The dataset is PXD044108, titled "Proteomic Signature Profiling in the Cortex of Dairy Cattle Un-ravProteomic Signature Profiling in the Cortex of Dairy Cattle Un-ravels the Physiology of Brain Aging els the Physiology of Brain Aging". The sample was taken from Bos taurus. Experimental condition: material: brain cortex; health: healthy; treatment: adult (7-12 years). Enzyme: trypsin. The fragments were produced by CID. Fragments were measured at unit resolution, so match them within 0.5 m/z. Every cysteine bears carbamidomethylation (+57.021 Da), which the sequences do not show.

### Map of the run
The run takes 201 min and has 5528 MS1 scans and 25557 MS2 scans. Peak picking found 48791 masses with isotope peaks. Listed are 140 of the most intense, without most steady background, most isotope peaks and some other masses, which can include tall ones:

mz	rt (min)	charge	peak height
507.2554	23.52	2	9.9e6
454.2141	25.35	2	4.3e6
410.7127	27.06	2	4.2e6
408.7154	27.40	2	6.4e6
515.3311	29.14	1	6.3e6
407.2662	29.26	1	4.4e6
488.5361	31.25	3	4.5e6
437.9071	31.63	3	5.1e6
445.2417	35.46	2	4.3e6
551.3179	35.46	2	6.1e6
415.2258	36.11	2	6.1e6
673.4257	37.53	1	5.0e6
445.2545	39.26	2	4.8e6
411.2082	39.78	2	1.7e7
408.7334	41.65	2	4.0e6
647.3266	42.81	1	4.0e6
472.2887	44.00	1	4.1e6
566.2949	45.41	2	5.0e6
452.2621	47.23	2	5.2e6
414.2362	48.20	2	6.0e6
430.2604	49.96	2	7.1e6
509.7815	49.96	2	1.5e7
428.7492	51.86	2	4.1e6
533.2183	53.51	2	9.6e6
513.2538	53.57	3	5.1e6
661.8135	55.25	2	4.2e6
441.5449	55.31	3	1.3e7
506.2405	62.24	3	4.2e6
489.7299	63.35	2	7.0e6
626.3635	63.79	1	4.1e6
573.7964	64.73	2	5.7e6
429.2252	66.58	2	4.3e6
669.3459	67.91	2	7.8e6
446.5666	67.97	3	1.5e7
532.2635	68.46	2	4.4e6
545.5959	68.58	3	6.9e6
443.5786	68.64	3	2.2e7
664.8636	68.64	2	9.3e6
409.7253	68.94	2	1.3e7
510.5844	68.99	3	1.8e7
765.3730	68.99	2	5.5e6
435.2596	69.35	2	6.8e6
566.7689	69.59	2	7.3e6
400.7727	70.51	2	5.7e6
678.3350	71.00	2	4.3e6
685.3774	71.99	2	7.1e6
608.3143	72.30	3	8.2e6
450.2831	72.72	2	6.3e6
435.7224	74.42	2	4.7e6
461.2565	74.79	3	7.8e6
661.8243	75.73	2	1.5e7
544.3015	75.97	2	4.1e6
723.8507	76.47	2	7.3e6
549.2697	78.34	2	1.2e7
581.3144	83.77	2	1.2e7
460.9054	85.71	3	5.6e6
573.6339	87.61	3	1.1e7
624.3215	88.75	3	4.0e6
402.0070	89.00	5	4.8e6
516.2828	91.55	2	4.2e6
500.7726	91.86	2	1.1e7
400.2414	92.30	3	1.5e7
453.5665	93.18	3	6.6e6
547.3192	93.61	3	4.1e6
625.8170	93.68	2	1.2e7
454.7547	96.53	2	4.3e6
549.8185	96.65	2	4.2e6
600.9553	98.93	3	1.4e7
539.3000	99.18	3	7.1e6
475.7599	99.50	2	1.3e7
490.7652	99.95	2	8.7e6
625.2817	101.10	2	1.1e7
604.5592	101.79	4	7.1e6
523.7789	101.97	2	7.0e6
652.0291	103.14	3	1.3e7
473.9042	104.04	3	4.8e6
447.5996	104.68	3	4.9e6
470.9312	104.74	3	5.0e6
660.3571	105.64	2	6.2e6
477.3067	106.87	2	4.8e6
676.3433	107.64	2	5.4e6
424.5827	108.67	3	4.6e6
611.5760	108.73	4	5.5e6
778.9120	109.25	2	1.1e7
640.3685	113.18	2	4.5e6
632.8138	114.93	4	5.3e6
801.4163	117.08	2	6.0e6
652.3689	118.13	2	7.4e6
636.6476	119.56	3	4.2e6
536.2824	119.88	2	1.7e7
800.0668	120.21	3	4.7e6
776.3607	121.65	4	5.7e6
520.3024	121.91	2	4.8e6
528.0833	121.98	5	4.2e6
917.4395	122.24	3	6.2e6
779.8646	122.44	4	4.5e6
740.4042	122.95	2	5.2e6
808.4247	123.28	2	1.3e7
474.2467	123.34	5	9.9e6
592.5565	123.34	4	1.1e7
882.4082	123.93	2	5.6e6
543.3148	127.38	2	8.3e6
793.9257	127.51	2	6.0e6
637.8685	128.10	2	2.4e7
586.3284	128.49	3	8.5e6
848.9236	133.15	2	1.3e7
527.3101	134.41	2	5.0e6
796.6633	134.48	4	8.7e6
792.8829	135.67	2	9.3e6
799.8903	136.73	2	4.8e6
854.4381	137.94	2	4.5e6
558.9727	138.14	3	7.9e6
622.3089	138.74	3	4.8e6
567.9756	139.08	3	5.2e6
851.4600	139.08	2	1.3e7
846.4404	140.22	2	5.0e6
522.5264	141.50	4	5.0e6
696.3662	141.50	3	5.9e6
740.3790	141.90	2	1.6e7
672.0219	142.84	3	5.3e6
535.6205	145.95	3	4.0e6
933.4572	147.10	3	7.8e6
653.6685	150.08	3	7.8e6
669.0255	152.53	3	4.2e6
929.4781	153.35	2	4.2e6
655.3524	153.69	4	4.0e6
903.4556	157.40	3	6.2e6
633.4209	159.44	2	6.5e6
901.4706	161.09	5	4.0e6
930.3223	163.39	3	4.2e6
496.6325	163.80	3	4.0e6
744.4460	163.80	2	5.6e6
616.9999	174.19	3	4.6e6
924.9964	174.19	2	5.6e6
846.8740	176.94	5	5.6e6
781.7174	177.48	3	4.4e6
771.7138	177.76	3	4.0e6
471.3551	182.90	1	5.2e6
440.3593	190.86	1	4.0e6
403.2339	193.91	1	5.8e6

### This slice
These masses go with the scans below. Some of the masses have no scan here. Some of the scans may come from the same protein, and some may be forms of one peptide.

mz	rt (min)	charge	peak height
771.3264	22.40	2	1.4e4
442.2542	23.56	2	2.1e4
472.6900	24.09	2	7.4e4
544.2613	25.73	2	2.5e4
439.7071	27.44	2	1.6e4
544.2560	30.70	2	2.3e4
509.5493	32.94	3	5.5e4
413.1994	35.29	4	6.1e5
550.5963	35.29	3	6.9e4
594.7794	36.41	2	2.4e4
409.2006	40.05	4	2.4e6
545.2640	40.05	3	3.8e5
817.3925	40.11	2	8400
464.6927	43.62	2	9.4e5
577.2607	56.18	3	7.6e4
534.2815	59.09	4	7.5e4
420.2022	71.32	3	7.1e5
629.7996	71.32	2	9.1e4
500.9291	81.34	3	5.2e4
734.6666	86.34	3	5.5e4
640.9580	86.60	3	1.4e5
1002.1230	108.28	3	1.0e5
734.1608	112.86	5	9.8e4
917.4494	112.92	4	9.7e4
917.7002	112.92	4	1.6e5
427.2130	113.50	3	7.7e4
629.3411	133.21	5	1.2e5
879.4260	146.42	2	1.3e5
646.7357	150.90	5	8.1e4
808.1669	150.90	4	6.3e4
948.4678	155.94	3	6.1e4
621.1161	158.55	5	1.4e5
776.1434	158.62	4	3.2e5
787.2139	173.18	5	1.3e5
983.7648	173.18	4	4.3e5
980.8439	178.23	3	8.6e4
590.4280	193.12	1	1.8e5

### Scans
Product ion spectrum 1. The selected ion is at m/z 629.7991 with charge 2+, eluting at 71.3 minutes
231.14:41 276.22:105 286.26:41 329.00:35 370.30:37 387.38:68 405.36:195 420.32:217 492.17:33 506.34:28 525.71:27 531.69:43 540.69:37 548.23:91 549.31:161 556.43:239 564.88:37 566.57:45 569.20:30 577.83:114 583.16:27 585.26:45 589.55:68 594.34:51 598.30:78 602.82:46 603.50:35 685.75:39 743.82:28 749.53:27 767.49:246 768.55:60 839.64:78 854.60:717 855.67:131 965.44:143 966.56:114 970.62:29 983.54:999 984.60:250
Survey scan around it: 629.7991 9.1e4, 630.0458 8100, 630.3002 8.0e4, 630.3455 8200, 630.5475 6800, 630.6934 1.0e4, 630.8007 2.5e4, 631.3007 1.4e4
Top hit: FKESFAEMNR, probability 99%
Fragment annotation:
- b2, 276.22
- b3-18, 387.38
- b3, 405.36
- y3, 420.32
- y4, 549.31
- y9^2+, 556.43
- y6-18, 749.53
- y6, 767.49
- y6 isotope, 768.55
- b7, 839.64
- y7, 854.60
- y7 isotope, 855.67
- y8-18, 965.44
- b8, 970.62
- y8, 983.54
- y8 isotope, 984.60

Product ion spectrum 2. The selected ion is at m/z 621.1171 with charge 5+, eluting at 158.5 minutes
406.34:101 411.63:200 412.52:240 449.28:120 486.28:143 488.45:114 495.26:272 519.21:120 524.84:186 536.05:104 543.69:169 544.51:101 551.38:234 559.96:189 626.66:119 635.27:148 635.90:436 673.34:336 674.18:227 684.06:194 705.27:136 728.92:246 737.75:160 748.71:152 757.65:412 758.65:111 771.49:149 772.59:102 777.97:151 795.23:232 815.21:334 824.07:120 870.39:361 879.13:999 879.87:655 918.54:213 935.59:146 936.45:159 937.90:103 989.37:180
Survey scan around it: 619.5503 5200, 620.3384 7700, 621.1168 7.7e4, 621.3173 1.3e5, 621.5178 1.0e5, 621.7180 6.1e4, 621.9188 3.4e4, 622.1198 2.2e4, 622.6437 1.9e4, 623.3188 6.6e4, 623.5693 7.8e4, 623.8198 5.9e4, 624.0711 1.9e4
Top hit: IKVDEFVTHSLPFDQINEAFDLMHAGK, probability 90%
Fragment annotation:
- y4, 412.52
- y10^2+, 559.96
- y12^2+, 673.34
- b12^2+, 684.06
- y13^2+, 737.75
- b13-18^2+, 748.71
- b13^2+, 757.65
- y7, 771.49
- y14^2+, 795.23
- b14^2+, 815.21
- b15^2+, 879.13
- y8, 918.54
- b16^2+, 935.59

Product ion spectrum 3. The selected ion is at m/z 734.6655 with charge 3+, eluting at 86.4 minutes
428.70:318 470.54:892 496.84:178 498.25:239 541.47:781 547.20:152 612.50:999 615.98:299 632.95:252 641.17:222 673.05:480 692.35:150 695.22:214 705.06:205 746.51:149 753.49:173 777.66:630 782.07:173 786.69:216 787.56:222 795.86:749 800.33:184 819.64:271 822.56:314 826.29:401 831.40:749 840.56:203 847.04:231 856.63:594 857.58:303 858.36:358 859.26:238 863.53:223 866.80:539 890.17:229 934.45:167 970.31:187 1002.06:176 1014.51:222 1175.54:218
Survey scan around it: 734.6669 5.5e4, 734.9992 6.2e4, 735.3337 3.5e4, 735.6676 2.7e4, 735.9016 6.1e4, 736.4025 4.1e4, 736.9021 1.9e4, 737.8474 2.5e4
Top hit: EQSGYYECSASNDVAAPVVR, probability 90%
Fragment annotation:
- y4, 470.54
- y5, 541.47
- b5-18, 547.20
- y6, 612.50
- b13^2+, 746.51
- b14^2+, 795.86
- y15^2+, 819.64
- b15-18^2+, 822.56
- y8, 826.29
- b15^2+, 831.40
- b16^2+, 866.80
- b19^2+, 1014.51
- b10, 1175.54

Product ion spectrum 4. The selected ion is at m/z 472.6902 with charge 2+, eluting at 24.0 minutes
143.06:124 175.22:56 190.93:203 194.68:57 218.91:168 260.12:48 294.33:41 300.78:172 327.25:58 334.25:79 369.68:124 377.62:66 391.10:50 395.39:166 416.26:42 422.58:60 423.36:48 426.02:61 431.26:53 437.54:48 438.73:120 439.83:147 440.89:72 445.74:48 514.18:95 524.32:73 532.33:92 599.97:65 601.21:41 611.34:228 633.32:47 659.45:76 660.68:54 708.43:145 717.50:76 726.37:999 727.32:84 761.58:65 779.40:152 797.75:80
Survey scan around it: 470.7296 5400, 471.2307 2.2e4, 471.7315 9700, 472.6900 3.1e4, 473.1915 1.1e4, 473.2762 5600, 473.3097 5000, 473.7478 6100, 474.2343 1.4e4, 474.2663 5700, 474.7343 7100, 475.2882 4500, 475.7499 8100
Top hit: SMDSETKM[+15.9949], probability 99%
Fragment annotation:
- y2, 294.33
- b3, 334.25
- y3, 395.39
- y4, 524.32
- b5-18, 532.33
- y5, 611.34
- b6-18, 633.32
- y6-18, 708.43
- y6, 726.37
- y6 isotope, 727.32
- b7, 779.40

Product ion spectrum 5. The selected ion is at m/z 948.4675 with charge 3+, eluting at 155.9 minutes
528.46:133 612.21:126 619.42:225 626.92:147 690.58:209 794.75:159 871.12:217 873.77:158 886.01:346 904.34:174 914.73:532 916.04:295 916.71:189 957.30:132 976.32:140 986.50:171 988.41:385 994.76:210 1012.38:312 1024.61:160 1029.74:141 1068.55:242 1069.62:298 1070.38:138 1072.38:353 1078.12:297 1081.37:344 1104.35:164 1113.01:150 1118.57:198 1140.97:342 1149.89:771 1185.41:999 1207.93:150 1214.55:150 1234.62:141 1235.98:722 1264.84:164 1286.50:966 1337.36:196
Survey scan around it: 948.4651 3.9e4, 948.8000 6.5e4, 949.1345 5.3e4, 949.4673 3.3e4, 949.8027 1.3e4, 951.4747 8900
Top hit: NGTTTACYFGTIHTDSSLLLAEITEK, probability 90%
Fragment annotation:
- y5, 619.42
- y6, 690.58
- y16^2+, 886.01
- y17^2+, 914.73
- y8, 916.71
- y18^2+, 988.41
- y9, 1029.74
- y19^2+, 1069.62
- b21-18^2+, 1104.35
- b21^2+, 1113.01
- y20^2+, 1149.89
- y21^2+, 1185.41
- y22^2+, 1235.98
- y23^2+, 1286.50

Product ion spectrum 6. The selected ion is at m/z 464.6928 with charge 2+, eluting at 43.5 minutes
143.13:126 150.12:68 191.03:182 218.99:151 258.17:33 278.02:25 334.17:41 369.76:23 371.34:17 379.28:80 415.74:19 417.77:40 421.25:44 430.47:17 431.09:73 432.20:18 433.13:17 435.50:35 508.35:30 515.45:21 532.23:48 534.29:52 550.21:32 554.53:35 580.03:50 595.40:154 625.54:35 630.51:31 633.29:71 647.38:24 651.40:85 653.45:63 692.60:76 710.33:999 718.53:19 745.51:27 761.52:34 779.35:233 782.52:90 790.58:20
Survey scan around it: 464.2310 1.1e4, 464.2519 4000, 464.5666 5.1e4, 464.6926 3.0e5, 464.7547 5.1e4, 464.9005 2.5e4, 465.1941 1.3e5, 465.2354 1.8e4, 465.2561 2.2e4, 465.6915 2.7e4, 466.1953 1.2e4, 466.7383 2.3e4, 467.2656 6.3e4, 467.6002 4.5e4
Against scan 4, the neutral mass is about 15.99 Da lighter. Shared peaks include that scan's b3 and b7. Shifted by that mass: scan 4's y3 to 379.28, y4 to 508.35, y5 to 595.40, y6 to 710.33.
Top hit: SMDSETKM, probability 99%
Fragment annotation:
- y1, 150.12
- a2, 191.03
- b2, 218.99
- b3, 334.17
- y3, 379.28
- y4, 508.35
- b5-18, 532.23
- b5, 550.21
- y5, 595.40
- b6-18, 633.29
- b6, 651.40
- y6, 710.33
- b7, 779.35

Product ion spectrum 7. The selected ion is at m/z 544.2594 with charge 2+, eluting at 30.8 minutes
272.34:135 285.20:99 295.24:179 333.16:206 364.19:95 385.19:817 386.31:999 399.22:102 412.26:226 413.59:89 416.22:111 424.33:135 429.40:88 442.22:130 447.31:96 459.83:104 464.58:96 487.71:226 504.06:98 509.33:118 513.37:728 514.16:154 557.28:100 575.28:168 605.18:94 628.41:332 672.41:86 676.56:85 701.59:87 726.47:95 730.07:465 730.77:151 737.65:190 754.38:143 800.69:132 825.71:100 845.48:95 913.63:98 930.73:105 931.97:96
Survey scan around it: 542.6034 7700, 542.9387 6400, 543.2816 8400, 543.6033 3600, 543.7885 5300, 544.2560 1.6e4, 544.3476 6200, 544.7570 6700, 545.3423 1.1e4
Top hit: GTETADPGSPR, probability 90%
Fragment annotation:
- y2, 272.34
- y4-17, 399.22
- y4, 416.22
- b5-18, 442.22
- y5, 513.37
- b6-18, 557.28
- b6, 575.28
- y6, 628.41
- b7, 672.41
- b10, 913.63

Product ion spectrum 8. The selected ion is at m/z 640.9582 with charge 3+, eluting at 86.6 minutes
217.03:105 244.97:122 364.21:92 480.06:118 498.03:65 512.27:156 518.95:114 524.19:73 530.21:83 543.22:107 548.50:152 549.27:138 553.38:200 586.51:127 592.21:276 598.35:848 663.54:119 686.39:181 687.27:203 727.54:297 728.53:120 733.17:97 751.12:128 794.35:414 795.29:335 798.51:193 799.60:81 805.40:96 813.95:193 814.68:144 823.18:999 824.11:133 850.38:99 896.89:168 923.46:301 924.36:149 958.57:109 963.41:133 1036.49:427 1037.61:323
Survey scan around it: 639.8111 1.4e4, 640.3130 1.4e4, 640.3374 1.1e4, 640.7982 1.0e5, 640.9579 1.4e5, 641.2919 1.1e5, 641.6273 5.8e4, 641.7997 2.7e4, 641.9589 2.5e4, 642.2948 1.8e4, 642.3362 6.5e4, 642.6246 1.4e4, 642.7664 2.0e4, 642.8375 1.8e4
Top hit: [+42.0106]-SFGSEHYLCASSSYRK, probability 99%
Fragment annotation:
- y6^2+, 364.21
- y8^2+, 480.06
- y13-18^3+, 524.19
- y13^3+, 530.21
- y4, 553.38
- y11^2+, 686.39
- b6, 687.27
- y6, 727.54
- y12^2+, 751.12
- y13^2+, 794.35
- y7, 798.51
- y7 isotope, 799.60
- y14-18^2+, 813.95
- y14^2+, 823.18
- b7, 850.38
- y15^2+, 896.89
- y8, 958.57
- b8, 963.41

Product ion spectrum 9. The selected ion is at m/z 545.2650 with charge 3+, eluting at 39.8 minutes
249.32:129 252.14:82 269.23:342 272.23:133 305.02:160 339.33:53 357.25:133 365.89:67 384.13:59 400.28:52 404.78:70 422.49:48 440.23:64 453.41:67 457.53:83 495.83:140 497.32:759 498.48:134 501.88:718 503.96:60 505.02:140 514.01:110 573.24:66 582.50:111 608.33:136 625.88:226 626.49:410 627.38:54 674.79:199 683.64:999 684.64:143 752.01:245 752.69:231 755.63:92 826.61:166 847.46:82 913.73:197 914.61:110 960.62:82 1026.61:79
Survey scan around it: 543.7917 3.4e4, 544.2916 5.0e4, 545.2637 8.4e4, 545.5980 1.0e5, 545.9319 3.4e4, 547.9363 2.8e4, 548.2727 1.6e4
Top hit: MHDSHLSAEEPKPR, probability 99%
Fragment annotation:
- y4^2+, 249.32
- b2, 269.23
- y2, 272.23
- b5^2+, 305.02
- b3, 384.13
- y3, 400.28
- b8^2+, 440.23
- b4-18, 453.41
- y8^2+, 457.53
- b9-18^2+ or y13-18^3+, 495.83
- y4, 497.32
- y4 isotope, 498.48
- y13^3+, 501.88
- b9^2+ or y9-18^2+, 505.02
- y9^2+, 514.01
- y10^2+, 582.50
- b5, 608.33
- y11^2+, 625.88
- y5, 626.49
- y5 isotope, 627.38
- y12^2+, 683.64
- y13^2+, 752.01
- y6, 755.63
- y7, 826.61
- y8, 913.73
- y8 isotope, 914.61
- y9, 1026.61

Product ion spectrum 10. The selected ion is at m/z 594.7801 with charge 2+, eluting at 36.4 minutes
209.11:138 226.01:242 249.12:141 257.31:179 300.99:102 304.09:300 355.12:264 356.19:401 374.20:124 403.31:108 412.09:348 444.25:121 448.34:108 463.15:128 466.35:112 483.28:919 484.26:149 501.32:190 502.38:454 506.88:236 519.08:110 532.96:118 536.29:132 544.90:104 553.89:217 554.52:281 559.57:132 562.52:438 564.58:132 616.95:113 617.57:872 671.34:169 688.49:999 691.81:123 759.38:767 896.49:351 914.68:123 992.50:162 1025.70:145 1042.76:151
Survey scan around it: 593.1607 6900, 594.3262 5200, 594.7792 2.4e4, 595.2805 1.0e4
Top hit: EGDQAADNLQK, probability 99%
Fragment annotation:
- y2-18, 257.31
- y8^2+, 444.25
- b5-18, 483.28
- b5, 501.32
- y4, 502.38
- y5, 617.57
- y6, 688.49
- y7, 759.38
- b9-18, 896.49
- b9, 914.68

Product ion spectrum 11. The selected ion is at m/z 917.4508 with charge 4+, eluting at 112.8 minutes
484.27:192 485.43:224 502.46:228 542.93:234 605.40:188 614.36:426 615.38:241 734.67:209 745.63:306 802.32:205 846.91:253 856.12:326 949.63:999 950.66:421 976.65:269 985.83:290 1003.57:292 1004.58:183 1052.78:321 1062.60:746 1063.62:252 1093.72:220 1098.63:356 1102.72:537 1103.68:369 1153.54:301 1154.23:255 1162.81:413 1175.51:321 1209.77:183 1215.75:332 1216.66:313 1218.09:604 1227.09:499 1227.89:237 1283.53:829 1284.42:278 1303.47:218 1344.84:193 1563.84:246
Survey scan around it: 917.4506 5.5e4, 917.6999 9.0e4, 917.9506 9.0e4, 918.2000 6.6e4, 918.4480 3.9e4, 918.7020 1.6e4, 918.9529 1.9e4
Top hit: NRDVEMGNSVIEENEMKKPYQLISQESEIEK, probability 99%
Fragment annotation:
- b4, 485.43
- b9^2+, 502.46
- y5, 605.40
- b5, 614.36
- y6 or b19^3+, 734.67
- b6, 745.63
- b7, 802.32
- y14^2+, 846.91
- y21^3+, 856.12
- y8, 949.63
- y8 isotope, 950.66
- b9, 1003.57
- b9 isotope, 1004.58
- b18^2+, 1052.78
- y9, 1062.60
- y9 isotope, 1063.62
- b28^3+, 1093.72
- b10, 1102.72
- b10 isotope, 1103.68
- y10, 1175.51
- b11, 1215.75
- b11 isotope, 1216.66
- y20^2+, 1227.09
- y21^2+, 1283.53
- b22^2+, 1303.47
- b12, 1344.84
- y13, 1563.84

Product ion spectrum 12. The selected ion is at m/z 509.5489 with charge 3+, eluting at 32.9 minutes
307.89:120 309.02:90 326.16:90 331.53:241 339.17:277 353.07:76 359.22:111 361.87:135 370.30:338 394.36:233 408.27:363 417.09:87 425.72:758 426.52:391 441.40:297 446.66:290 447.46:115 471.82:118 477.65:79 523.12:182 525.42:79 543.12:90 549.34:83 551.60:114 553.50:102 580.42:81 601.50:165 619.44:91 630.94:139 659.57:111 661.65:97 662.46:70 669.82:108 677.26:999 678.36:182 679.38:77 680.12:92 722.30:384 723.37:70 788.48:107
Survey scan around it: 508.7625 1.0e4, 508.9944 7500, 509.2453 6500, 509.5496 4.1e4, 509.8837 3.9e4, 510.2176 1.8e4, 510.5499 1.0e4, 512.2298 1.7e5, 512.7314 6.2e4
Top hit: GMHVCHQPGN[+0.9840]TCK, probability 98%
Fragment annotation:
- b3, 326.16
- y6^2+, 339.17
- b6^2+, 361.87
- y3, 408.27
- b7^2+, 425.72
- y8^2+, 471.82
- y4, 523.12
- y5, 580.42
- y10^2+, 601.50
- y11^2+, 669.82
- y6, 677.26
- y6 isotope, 678.36
- b6, 722.30
- b6 isotope, 723.37

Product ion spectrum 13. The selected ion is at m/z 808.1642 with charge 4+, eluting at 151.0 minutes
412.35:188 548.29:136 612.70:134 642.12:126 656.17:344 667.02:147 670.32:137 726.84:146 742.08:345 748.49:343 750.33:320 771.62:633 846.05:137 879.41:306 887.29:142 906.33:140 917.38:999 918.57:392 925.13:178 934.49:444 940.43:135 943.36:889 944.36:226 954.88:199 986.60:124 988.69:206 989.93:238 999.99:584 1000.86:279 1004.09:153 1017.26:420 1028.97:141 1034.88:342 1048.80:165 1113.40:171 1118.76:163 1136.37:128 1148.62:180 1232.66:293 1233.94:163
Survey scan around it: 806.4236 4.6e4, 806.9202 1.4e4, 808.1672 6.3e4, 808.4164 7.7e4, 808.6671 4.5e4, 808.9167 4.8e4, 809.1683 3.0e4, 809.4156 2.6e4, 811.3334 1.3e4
Relative to scan 2, the neutral mass is about 128.08 Da heavier. Shared peaks include scan 2's y4 and y7. Moved by the same mass, divided by the ion's charge: scan 2's b14^2+ to 879.41 (b15^2+ here), b15^2+ to 943.36 (b16^2+ here), b16^2+ to 999.99 (b17^2+ here).
Top hit: KIKVDEFVTHSLPFDQINEAFDLMHAGK, probability 99%
Fragment annotation:
- y4, 412.35
- b14^3+, 548.29
- y6, 656.17
- b17^3+, 667.02
- y7, 771.62
- b15^2+, 879.41
- y16^2+, 917.38
- b24^3+, 940.43
- b16^2+, 943.36
- b17^2+, 999.99
- y18^2+, 1017.26
- y27^3+, 1034.88
- y10, 1118.76
- y20^2+, 1136.37
- y11, 1232.66

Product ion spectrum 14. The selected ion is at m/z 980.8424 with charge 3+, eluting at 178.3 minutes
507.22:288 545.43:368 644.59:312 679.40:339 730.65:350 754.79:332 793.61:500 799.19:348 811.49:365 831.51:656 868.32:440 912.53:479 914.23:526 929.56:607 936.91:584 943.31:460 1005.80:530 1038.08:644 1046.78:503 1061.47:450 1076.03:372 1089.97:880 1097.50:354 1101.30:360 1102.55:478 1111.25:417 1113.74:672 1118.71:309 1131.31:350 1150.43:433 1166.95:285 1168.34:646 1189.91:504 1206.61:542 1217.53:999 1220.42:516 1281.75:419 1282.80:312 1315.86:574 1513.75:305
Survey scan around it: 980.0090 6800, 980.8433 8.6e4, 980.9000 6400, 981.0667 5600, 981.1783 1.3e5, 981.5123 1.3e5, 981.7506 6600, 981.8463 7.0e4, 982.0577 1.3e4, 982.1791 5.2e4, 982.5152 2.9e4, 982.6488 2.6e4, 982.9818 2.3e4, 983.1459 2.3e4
Top hit: YASILMGISNGVGTLSGMVCPIIVGAMTK, probability 80% or YASILMGISNGVGTLSGMVCPLIVGAMTK, probability 10%
Fragment annotation, taking the likeliest candidate:
- y5, 507.22
- b6, 679.40
- b15-18^2+, 730.65
- b17^2+, 811.49
- y17^2+, 868.32
- y9, 929.56
- y21^2+, 1046.78
- y10, 1089.97
- b23^2+, 1168.34
- b12, 1206.61
- b26^2+, 1281.75

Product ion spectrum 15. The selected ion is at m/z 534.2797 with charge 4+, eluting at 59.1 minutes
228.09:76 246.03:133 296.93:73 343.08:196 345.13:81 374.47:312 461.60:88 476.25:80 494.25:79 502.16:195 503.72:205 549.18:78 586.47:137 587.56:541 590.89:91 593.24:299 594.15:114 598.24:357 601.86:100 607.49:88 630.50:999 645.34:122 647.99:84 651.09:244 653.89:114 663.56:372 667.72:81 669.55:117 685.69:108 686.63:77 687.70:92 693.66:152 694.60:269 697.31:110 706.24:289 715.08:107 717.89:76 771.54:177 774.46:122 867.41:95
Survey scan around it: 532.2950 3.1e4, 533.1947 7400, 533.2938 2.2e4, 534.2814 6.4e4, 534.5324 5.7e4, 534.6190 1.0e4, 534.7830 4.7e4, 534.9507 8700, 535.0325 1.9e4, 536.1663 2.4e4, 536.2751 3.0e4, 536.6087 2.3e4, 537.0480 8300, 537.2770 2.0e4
Top hit: ARDLHIQSHISETRDEVK, probability 99%
Fragment annotation:
- y2, 246.03
- b5^2+, 296.93
- b3, 343.08
- y6^2+, 374.47
- b14^3+, 549.18
- b10^2+, 586.47
- b15^3+, 587.56
- b5, 593.24
- b5 isotope, 594.15
- y15^3+ or y10-18^2+, 598.24
- y10^2+, 607.49
- y11^2+, 651.09
- b17^3+, 663.56
- b12^2+, 694.60
- b6, 706.24
- y12^2+, 715.08
- y13^2+, 771.54

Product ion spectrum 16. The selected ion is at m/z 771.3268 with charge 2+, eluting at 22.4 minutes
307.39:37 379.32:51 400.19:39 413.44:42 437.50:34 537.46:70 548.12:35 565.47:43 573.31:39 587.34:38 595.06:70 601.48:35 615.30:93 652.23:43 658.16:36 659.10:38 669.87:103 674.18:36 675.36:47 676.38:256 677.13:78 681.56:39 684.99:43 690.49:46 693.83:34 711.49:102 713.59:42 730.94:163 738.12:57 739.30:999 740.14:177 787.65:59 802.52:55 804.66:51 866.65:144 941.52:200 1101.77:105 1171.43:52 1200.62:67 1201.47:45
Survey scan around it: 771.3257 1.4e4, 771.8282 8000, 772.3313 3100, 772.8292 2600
Top hit: GM[+15.9949]HVCHQPGNTCK, probability 95%
Fragment annotation:
- y2, 307.39
- a5, 573.31
- y6, 676.38
- b7, 866.65
- y8, 941.52
- y9, 1101.77
- y10, 1200.62
- y10 isotope, 1201.47

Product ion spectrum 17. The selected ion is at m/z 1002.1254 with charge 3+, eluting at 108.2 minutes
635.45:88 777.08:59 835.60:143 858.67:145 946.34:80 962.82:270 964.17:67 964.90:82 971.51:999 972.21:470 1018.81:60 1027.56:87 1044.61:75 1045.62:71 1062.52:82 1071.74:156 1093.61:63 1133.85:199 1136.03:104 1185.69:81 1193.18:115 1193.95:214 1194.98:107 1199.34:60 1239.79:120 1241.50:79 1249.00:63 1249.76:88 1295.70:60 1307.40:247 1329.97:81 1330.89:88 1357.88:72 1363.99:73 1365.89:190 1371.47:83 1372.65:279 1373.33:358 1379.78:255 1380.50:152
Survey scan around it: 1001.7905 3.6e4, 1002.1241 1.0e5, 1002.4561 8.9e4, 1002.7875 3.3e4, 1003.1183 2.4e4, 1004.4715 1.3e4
Top hit: VCMDLNETVPEYKETTEESITETER selected as M+1, probability 99%
Fragment annotation:
- y5, 635.45
- y13^2+, 777.08
- y7, 835.60
- y14^2+, 858.67
- y16^2+, 971.51
- b9-18, 1044.61
- b9, 1062.52
- y18^2+, 1071.74
- y9, 1093.61
- y19^2+, 1136.03
- y20^2+, 1193.18
- y21^2+, 1249.76
- y11, 1295.70
- y22^2+, 1307.40
- y23-18^2+, 1363.99
- y23^2+, 1372.65

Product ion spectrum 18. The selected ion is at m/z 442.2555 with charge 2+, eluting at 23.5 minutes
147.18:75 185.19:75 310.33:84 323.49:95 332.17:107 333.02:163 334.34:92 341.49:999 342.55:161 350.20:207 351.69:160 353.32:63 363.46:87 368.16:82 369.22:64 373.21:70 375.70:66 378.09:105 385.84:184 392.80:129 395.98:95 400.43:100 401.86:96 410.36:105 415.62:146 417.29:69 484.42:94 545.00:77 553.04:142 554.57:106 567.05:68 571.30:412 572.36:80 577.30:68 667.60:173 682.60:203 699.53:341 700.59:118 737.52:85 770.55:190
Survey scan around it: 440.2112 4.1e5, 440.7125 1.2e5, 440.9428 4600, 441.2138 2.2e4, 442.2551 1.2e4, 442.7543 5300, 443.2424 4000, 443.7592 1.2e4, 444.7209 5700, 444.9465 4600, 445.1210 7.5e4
Top hit: LAQSTHVK, probability 98%
Fragment annotation:
- y1, 147.18
- b2, 185.19
- y6-18^2+, 341.49
- y7^2+, 385.84
- b4, 400.43
- y4, 484.42
- y5, 571.30
- y5 isotope, 572.36
- y6, 699.53
- y6 isotope, 700.59
- b7, 737.52
- y7, 770.55

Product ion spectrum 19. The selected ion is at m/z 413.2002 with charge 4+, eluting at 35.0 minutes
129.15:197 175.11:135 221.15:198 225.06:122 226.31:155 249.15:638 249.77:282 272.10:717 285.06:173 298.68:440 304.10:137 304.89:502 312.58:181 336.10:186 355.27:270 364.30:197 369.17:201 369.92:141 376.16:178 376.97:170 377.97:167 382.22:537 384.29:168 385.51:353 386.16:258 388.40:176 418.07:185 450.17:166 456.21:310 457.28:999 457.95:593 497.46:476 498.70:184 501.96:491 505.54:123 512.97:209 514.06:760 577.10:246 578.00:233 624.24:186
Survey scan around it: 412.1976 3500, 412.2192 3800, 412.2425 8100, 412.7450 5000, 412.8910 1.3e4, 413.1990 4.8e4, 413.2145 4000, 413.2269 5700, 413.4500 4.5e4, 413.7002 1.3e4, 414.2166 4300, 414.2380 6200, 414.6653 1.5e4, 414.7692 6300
Compared with scan 9, this peptide measures about 16.00 Da heavier. The peaks in common include scan 9's y2, y4, y4^2+, y8^2+, y9^2+ and y13^3+. Moved by the same mass, divided by the ion's charge: scan 9's b2 to 285.06, b5 to 624.24, b5^2+ to 312.58.
Top hit: M[+15.9949]HDSHLSAEEPKPR, probability 98%
Fragment annotation:
- y1, 175.11
- y4^2+, 249.15
- y2, 272.10
- b2, 285.06
- b5^2+, 312.58
- y3-18 or b3-18, 382.22
- b10^3+, 385.51
- y12^3+, 456.21
- y8^2+, 457.28
- y4, 497.46
- y13^3+, 501.96
- b9^2+, 512.97
- y9^2+, 514.06
- b5, 624.24

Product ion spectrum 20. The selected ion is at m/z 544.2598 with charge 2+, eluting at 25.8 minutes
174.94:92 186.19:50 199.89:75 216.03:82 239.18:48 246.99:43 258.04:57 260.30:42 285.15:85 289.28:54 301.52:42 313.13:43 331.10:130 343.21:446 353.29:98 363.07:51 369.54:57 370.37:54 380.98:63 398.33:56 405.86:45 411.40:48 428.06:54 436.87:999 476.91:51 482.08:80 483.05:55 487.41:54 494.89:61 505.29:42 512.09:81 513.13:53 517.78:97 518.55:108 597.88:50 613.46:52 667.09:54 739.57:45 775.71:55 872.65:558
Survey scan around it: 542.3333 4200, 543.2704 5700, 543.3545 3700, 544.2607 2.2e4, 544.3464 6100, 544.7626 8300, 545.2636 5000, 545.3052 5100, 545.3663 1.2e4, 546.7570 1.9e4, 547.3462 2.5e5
Top hit: TNPDAATQNR, probability 95%
Fragment annotation:
- y1, 174.94
- b2, 216.03
- a3, 285.15
- y2, 289.28
- b3, 313.13
- y6^2+, 331.10
- y8^2+, 436.87
- b5-17, 482.08
- y4, 518.55
- y8, 872.65

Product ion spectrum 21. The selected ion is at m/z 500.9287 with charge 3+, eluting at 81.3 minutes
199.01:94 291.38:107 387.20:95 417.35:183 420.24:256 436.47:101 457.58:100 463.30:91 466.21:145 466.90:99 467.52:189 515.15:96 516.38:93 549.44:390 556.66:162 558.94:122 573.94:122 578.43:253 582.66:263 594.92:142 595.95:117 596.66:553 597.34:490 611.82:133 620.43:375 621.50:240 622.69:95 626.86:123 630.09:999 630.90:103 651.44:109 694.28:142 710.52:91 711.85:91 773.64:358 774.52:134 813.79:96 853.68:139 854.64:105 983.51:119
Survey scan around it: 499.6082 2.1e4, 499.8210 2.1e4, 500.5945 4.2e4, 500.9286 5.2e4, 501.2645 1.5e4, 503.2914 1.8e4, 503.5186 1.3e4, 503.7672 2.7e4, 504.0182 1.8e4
Top hit: LKFKESFAEMNR selected as M+1, probability 99%
Fragment annotation:
- y3, 420.24
- y11^3+, 463.30
- b8-18^2+, 467.52
- y4, 549.44
- y9^2+, 556.66
- b10-18^2+, 597.34
- y5, 620.43
- y10^2+, 630.09
- y11^2+, 694.28
- y8, 983.51

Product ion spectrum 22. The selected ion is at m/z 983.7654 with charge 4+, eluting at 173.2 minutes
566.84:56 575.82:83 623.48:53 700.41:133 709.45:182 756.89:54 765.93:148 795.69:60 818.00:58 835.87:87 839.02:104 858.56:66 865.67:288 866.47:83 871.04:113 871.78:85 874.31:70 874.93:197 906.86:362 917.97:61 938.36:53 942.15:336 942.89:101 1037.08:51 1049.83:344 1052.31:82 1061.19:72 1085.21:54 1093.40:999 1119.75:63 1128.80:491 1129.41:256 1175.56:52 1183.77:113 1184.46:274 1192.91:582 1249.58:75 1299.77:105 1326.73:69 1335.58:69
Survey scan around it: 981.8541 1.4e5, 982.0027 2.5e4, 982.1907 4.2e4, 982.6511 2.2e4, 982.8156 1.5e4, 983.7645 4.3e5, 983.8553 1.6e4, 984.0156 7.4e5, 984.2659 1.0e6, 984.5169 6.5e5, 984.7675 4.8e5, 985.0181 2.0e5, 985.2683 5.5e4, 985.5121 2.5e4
Top hit: QVHDEEVAELLATLQASSQAAAEVDVAVAKPDLSSALR, probability 90%
Fragment annotation:
- b10^2+, 575.82
- y21^3+, 700.41
- y24^3+, 795.69
- b15^2+, 839.02
- y8, 858.56
- y17^2+, 871.04
- b16^2+, 874.93
- y18^2+, 906.86
- b17^2+, 917.97
- y19^2+, 942.15
- y21^2+, 1049.83
- b20^2+, 1061.19
- y22^2+, 1093.40
- y23-18^2+, 1119.75
- y23^2+, 1128.80
- y24-18^2+, 1183.77
- y24^2+, 1192.91
- y26^2+, 1299.77
- y13, 1326.73
- y27^2+, 1335.58

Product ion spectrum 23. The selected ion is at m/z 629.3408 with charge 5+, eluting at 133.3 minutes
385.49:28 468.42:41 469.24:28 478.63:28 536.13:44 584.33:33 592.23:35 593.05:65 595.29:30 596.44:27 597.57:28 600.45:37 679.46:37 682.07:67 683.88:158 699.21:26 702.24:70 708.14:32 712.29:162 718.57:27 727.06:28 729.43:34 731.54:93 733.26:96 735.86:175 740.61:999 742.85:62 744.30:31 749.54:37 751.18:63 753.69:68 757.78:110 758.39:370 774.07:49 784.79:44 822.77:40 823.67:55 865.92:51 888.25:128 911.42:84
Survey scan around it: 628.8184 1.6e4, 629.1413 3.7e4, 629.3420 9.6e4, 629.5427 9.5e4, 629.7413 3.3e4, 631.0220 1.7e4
Top hit: IAILHENFTTVKPEDAYEDFIVKPPVR selected as M+1, probability 75% or IAILHEN[+0.9840]FTTVKPEDAYEDFIVKPPVR, probability 10%
Fragment annotation, taking the likeliest candidate:
- y4, 468.42
- b13^2+, 733.26
- y19^3+, 735.86
- y15^2+, 888.25
- y23^3+, 911.42

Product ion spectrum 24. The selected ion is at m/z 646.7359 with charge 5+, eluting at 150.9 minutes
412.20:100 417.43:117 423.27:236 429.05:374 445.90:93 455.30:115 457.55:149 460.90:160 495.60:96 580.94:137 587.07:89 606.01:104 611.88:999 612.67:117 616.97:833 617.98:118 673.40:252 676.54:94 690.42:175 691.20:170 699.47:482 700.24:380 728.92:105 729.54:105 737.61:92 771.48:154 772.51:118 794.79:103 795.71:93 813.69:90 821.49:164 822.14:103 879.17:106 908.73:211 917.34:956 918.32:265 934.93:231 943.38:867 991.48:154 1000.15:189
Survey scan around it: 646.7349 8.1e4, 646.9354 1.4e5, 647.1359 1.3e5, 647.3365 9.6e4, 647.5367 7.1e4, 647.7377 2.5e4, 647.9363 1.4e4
Same neutral mass as scan 13, in a different charge state and at about the same time. Shared peaks include scan 13's b15^2+, b16^2+, y4, y7 and y16^2+.
Top hit: KIKVDEFVTHSLPFDQINEAFDLMHAGK, probability 90%
Fragment annotation:
- y4, 412.20
- y16^3+, 611.88
- y11^2+, 616.97
- y12^2+, 673.40
- b12^2+, 699.47
- y13^2+, 737.61
- y7, 771.48
- y14^2+, 794.79
- b14^2+, 821.49
- b15^2+, 879.17
- y16^2+, 917.34
- b16^2+, 943.38

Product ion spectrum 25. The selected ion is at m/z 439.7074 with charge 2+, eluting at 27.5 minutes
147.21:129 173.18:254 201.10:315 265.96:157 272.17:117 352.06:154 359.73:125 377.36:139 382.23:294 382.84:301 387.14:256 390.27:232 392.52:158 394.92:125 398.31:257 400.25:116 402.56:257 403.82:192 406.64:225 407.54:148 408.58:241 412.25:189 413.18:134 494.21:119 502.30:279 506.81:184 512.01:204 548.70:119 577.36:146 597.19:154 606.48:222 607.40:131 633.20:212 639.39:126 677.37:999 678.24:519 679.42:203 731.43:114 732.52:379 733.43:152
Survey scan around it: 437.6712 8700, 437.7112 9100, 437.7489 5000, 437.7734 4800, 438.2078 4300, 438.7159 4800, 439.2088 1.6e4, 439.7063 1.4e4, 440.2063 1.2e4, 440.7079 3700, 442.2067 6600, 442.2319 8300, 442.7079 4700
Top hit: DRDDMVK, probability 90%
Fragment annotation:
- y1, 147.21
- b2, 272.17
- y3, 377.36
- y6^2+, 382.23
- b3, 387.14
- b4, 502.30
- b5, 633.20
- b6, 732.52
- b6 isotope, 733.43

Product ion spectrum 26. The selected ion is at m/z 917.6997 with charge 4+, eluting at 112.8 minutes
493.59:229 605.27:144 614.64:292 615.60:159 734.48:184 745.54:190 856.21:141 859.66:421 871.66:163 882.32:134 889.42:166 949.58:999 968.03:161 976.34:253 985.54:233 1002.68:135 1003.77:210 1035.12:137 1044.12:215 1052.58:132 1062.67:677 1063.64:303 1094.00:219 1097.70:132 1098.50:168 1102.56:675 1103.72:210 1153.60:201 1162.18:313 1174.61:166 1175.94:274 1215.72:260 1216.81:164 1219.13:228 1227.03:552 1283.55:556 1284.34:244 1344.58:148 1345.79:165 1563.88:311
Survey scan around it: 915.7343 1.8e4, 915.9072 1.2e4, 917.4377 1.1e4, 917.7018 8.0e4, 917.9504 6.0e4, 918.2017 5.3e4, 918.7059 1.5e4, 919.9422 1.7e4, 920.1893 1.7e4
Top hit: NRDVEMGNSVIEENEMKKPYQLISQESEIEK selected as M+1, probability 65% or NRDVEMGNSVIEEN[+0.9840]EMKKPYQLISQESEIEK, probability 15%
Fragment annotation, taking the likeliest candidate:
- y6, 734.48
- b6, 745.54
- y21^3+, 856.21
- y8, 949.58
- y16^2+, 976.34
- b9-18, 985.54
- b18^2+, 1052.58
- y9, 1062.67
- y9 isotope, 1063.64
- y18^2+, 1097.70
- b10, 1102.56
- b10 isotope, 1103.72
- y19^2+, 1162.18
- b11, 1215.72
- b11 isotope, 1216.81
- y20^2+, 1227.03
- y21^2+, 1283.55
- y13, 1563.88

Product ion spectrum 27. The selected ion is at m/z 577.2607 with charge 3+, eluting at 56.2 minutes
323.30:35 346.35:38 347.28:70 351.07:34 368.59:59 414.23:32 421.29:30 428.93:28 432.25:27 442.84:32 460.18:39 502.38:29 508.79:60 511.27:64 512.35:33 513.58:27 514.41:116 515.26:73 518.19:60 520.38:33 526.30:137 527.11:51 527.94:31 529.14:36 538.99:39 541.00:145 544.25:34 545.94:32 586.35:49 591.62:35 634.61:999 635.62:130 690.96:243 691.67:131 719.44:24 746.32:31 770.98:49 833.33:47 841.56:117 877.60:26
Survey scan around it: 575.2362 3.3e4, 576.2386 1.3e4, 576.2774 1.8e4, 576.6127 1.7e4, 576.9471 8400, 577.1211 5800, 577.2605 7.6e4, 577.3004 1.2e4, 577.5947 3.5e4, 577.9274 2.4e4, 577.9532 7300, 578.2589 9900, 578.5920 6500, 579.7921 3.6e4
Top hit: GHIISDGGCSCPGDVAK, probability 90%
Fragment annotation:
- y4-18, 414.23
- b4, 421.29
- y4, 432.25
- y6, 586.35
- y7, 746.32
- y8, 833.33

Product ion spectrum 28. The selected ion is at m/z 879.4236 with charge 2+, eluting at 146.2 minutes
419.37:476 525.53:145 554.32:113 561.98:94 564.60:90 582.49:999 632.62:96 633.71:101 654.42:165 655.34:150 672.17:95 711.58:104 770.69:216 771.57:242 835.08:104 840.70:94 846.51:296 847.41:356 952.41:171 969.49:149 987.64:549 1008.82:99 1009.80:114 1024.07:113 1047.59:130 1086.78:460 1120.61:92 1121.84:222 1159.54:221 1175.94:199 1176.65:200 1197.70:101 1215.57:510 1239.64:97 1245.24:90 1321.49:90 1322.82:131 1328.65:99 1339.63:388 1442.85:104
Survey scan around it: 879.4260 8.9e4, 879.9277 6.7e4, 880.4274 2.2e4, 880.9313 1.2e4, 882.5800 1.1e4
Top hit: SDLNIEVEFEYPFR, probability 99%
Fragment annotation:
- y3, 419.37
- b5-18, 525.53
- y4, 582.49
- b6-18, 654.42
- y5, 711.58
- b7, 771.57
- y7-18, 969.49
- y7, 987.64
- b9, 1047.59
- y8, 1086.78
- b10-17, 1159.54
- b10, 1176.65
- y9-18, 1197.70
- y9, 1215.57
- b11-17, 1322.82
- y10, 1328.65
- b11, 1339.63
- y11, 1442.85

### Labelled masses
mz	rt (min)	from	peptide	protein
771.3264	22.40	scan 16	GM[+15.9949]HVCHQPGNTCK	SYP
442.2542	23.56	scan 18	LAQSTHVK	GART
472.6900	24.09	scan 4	SMDSETKM[+15.9949]	SLC1A3
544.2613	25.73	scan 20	TNPDAATQNR	GABBR2
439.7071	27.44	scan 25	DRDDMVK	ATP2B3
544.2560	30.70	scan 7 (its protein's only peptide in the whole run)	GTETADPGSPR	AGAP2 (rests on one peptide)
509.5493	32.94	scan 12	GMHVCHQPGN[+0.9840]TCK	SYP
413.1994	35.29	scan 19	M[+15.9949]HDSHLSAEEPKPR	SLC1A2
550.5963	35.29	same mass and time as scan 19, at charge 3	M[+15.9949]HDSHLSAEEPKPR	SLC1A2
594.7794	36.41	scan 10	EGDQAADNLQK	OXR1
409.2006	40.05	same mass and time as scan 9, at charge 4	MHDSHLSAEEPKPR	SLC1A2
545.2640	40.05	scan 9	MHDSHLSAEEPKPR	SLC1A2
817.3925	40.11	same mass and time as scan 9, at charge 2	MHDSHLSAEEPKPR	SLC1A2
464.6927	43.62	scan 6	SMDSETKM	SLC1A3
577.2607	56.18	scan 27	GHIISDGGCSCPGDVAK	-
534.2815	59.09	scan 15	ARDLHIQSHISETRDEVK	GDA
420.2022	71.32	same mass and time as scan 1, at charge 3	FKESFAEMNR	COX4I1
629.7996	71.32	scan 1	FKESFAEMNR	COX4I1
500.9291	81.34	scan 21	LKFKESFAEMNR selected as M+1	COX4I1
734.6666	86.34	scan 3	EQSGYYECSASNDVAAPVVR	NTM
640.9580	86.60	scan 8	[+42.0106]-SFGSEHYLCASSSYRK	INA
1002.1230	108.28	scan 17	VCMDLNETVPEYKETTEESITETER selected as M+1	GDA
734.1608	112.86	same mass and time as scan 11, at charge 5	NRDVEMGNSVIEENEMKKPYQLISQESEIEK	SLC1A3
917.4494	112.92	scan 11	NRDVEMGNSVIEENEMKKPYQLISQESEIEK	SLC1A3
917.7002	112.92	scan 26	NRDVEMGNSVIEENEMKKPYQLISQESEIEK selected as M+1 (uncertain)	SLC1A3, if the peptide is right
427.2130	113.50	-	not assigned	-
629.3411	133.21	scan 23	IAILHENFTTVKPEDAYEDFIVKPPVR selected as M+1 (uncertain)	DYNC1LI2
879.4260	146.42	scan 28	SDLNIEVEFEYPFR	SYP
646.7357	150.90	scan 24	KIKVDEFVTHSLPFDQINEAFDLMHAGK	ADH5
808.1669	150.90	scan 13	KIKVDEFVTHSLPFDQINEAFDLMHAGK	ADH5
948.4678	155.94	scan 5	NGTTTACYFGTIHTDSSLLLAEITEK	GDA
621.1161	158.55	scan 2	IKVDEFVTHSLPFDQINEAFDLMHAGK	ADH5
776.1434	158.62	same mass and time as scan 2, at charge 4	IKVDEFVTHSLPFDQINEAFDLMHAGK	ADH5
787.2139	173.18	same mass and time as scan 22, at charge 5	QVHDEEVAELLATLQASSQAAAEVDVAVAKPDLSSALR	INA
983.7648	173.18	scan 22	QVHDEEVAELLATLQASSQAAAEVDVAVAKPDLSSALR	INA
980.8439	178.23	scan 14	YASILMGISNGVGTLSGMVCPIIVGAMTK (I or L uncertain)	SLC17A7 (or a close relative)
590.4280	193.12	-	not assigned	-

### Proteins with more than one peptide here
- Scans 1 and 21: 2 peptides of Cytochrome c oxidase subunit 4 isoform 1, mitochondrial (COX4I1, P00423). These scans cover residues 84-95 of its 169 residues.
- Scans 2, 13 and 24: 2 peptides of Alcohol dehydrogenase class-3 (ADH5, Q3ZC42). These scans cover residues 339-366 of its 374 residues.
- Scans 4, 6 and 11: 2 peptides of Excitatory amino acid transporter 1 (SLC1A3, P46411). These scans cover residues 504-542 of its 542 residues. Scan 26 may belong here too.
- Scans 5, 15 and 17: 3 peptides of Guanine deaminase (GDA, A0AAA9S969). These scans cover residues 134-159, 169-193 and 232-249 of its 454 residues.
- Scans 8 and 22: 2 peptides of Alpha-internexin (INA, Q08DH7). These scans cover residues 2-17 and 229-266 of its 499 residues.
- Scans 12, 16 and 28: 2 peptides of Synaptophysin (SYP, P20488). These scans cover residues 63-76 and 179-191 of its 313 residues.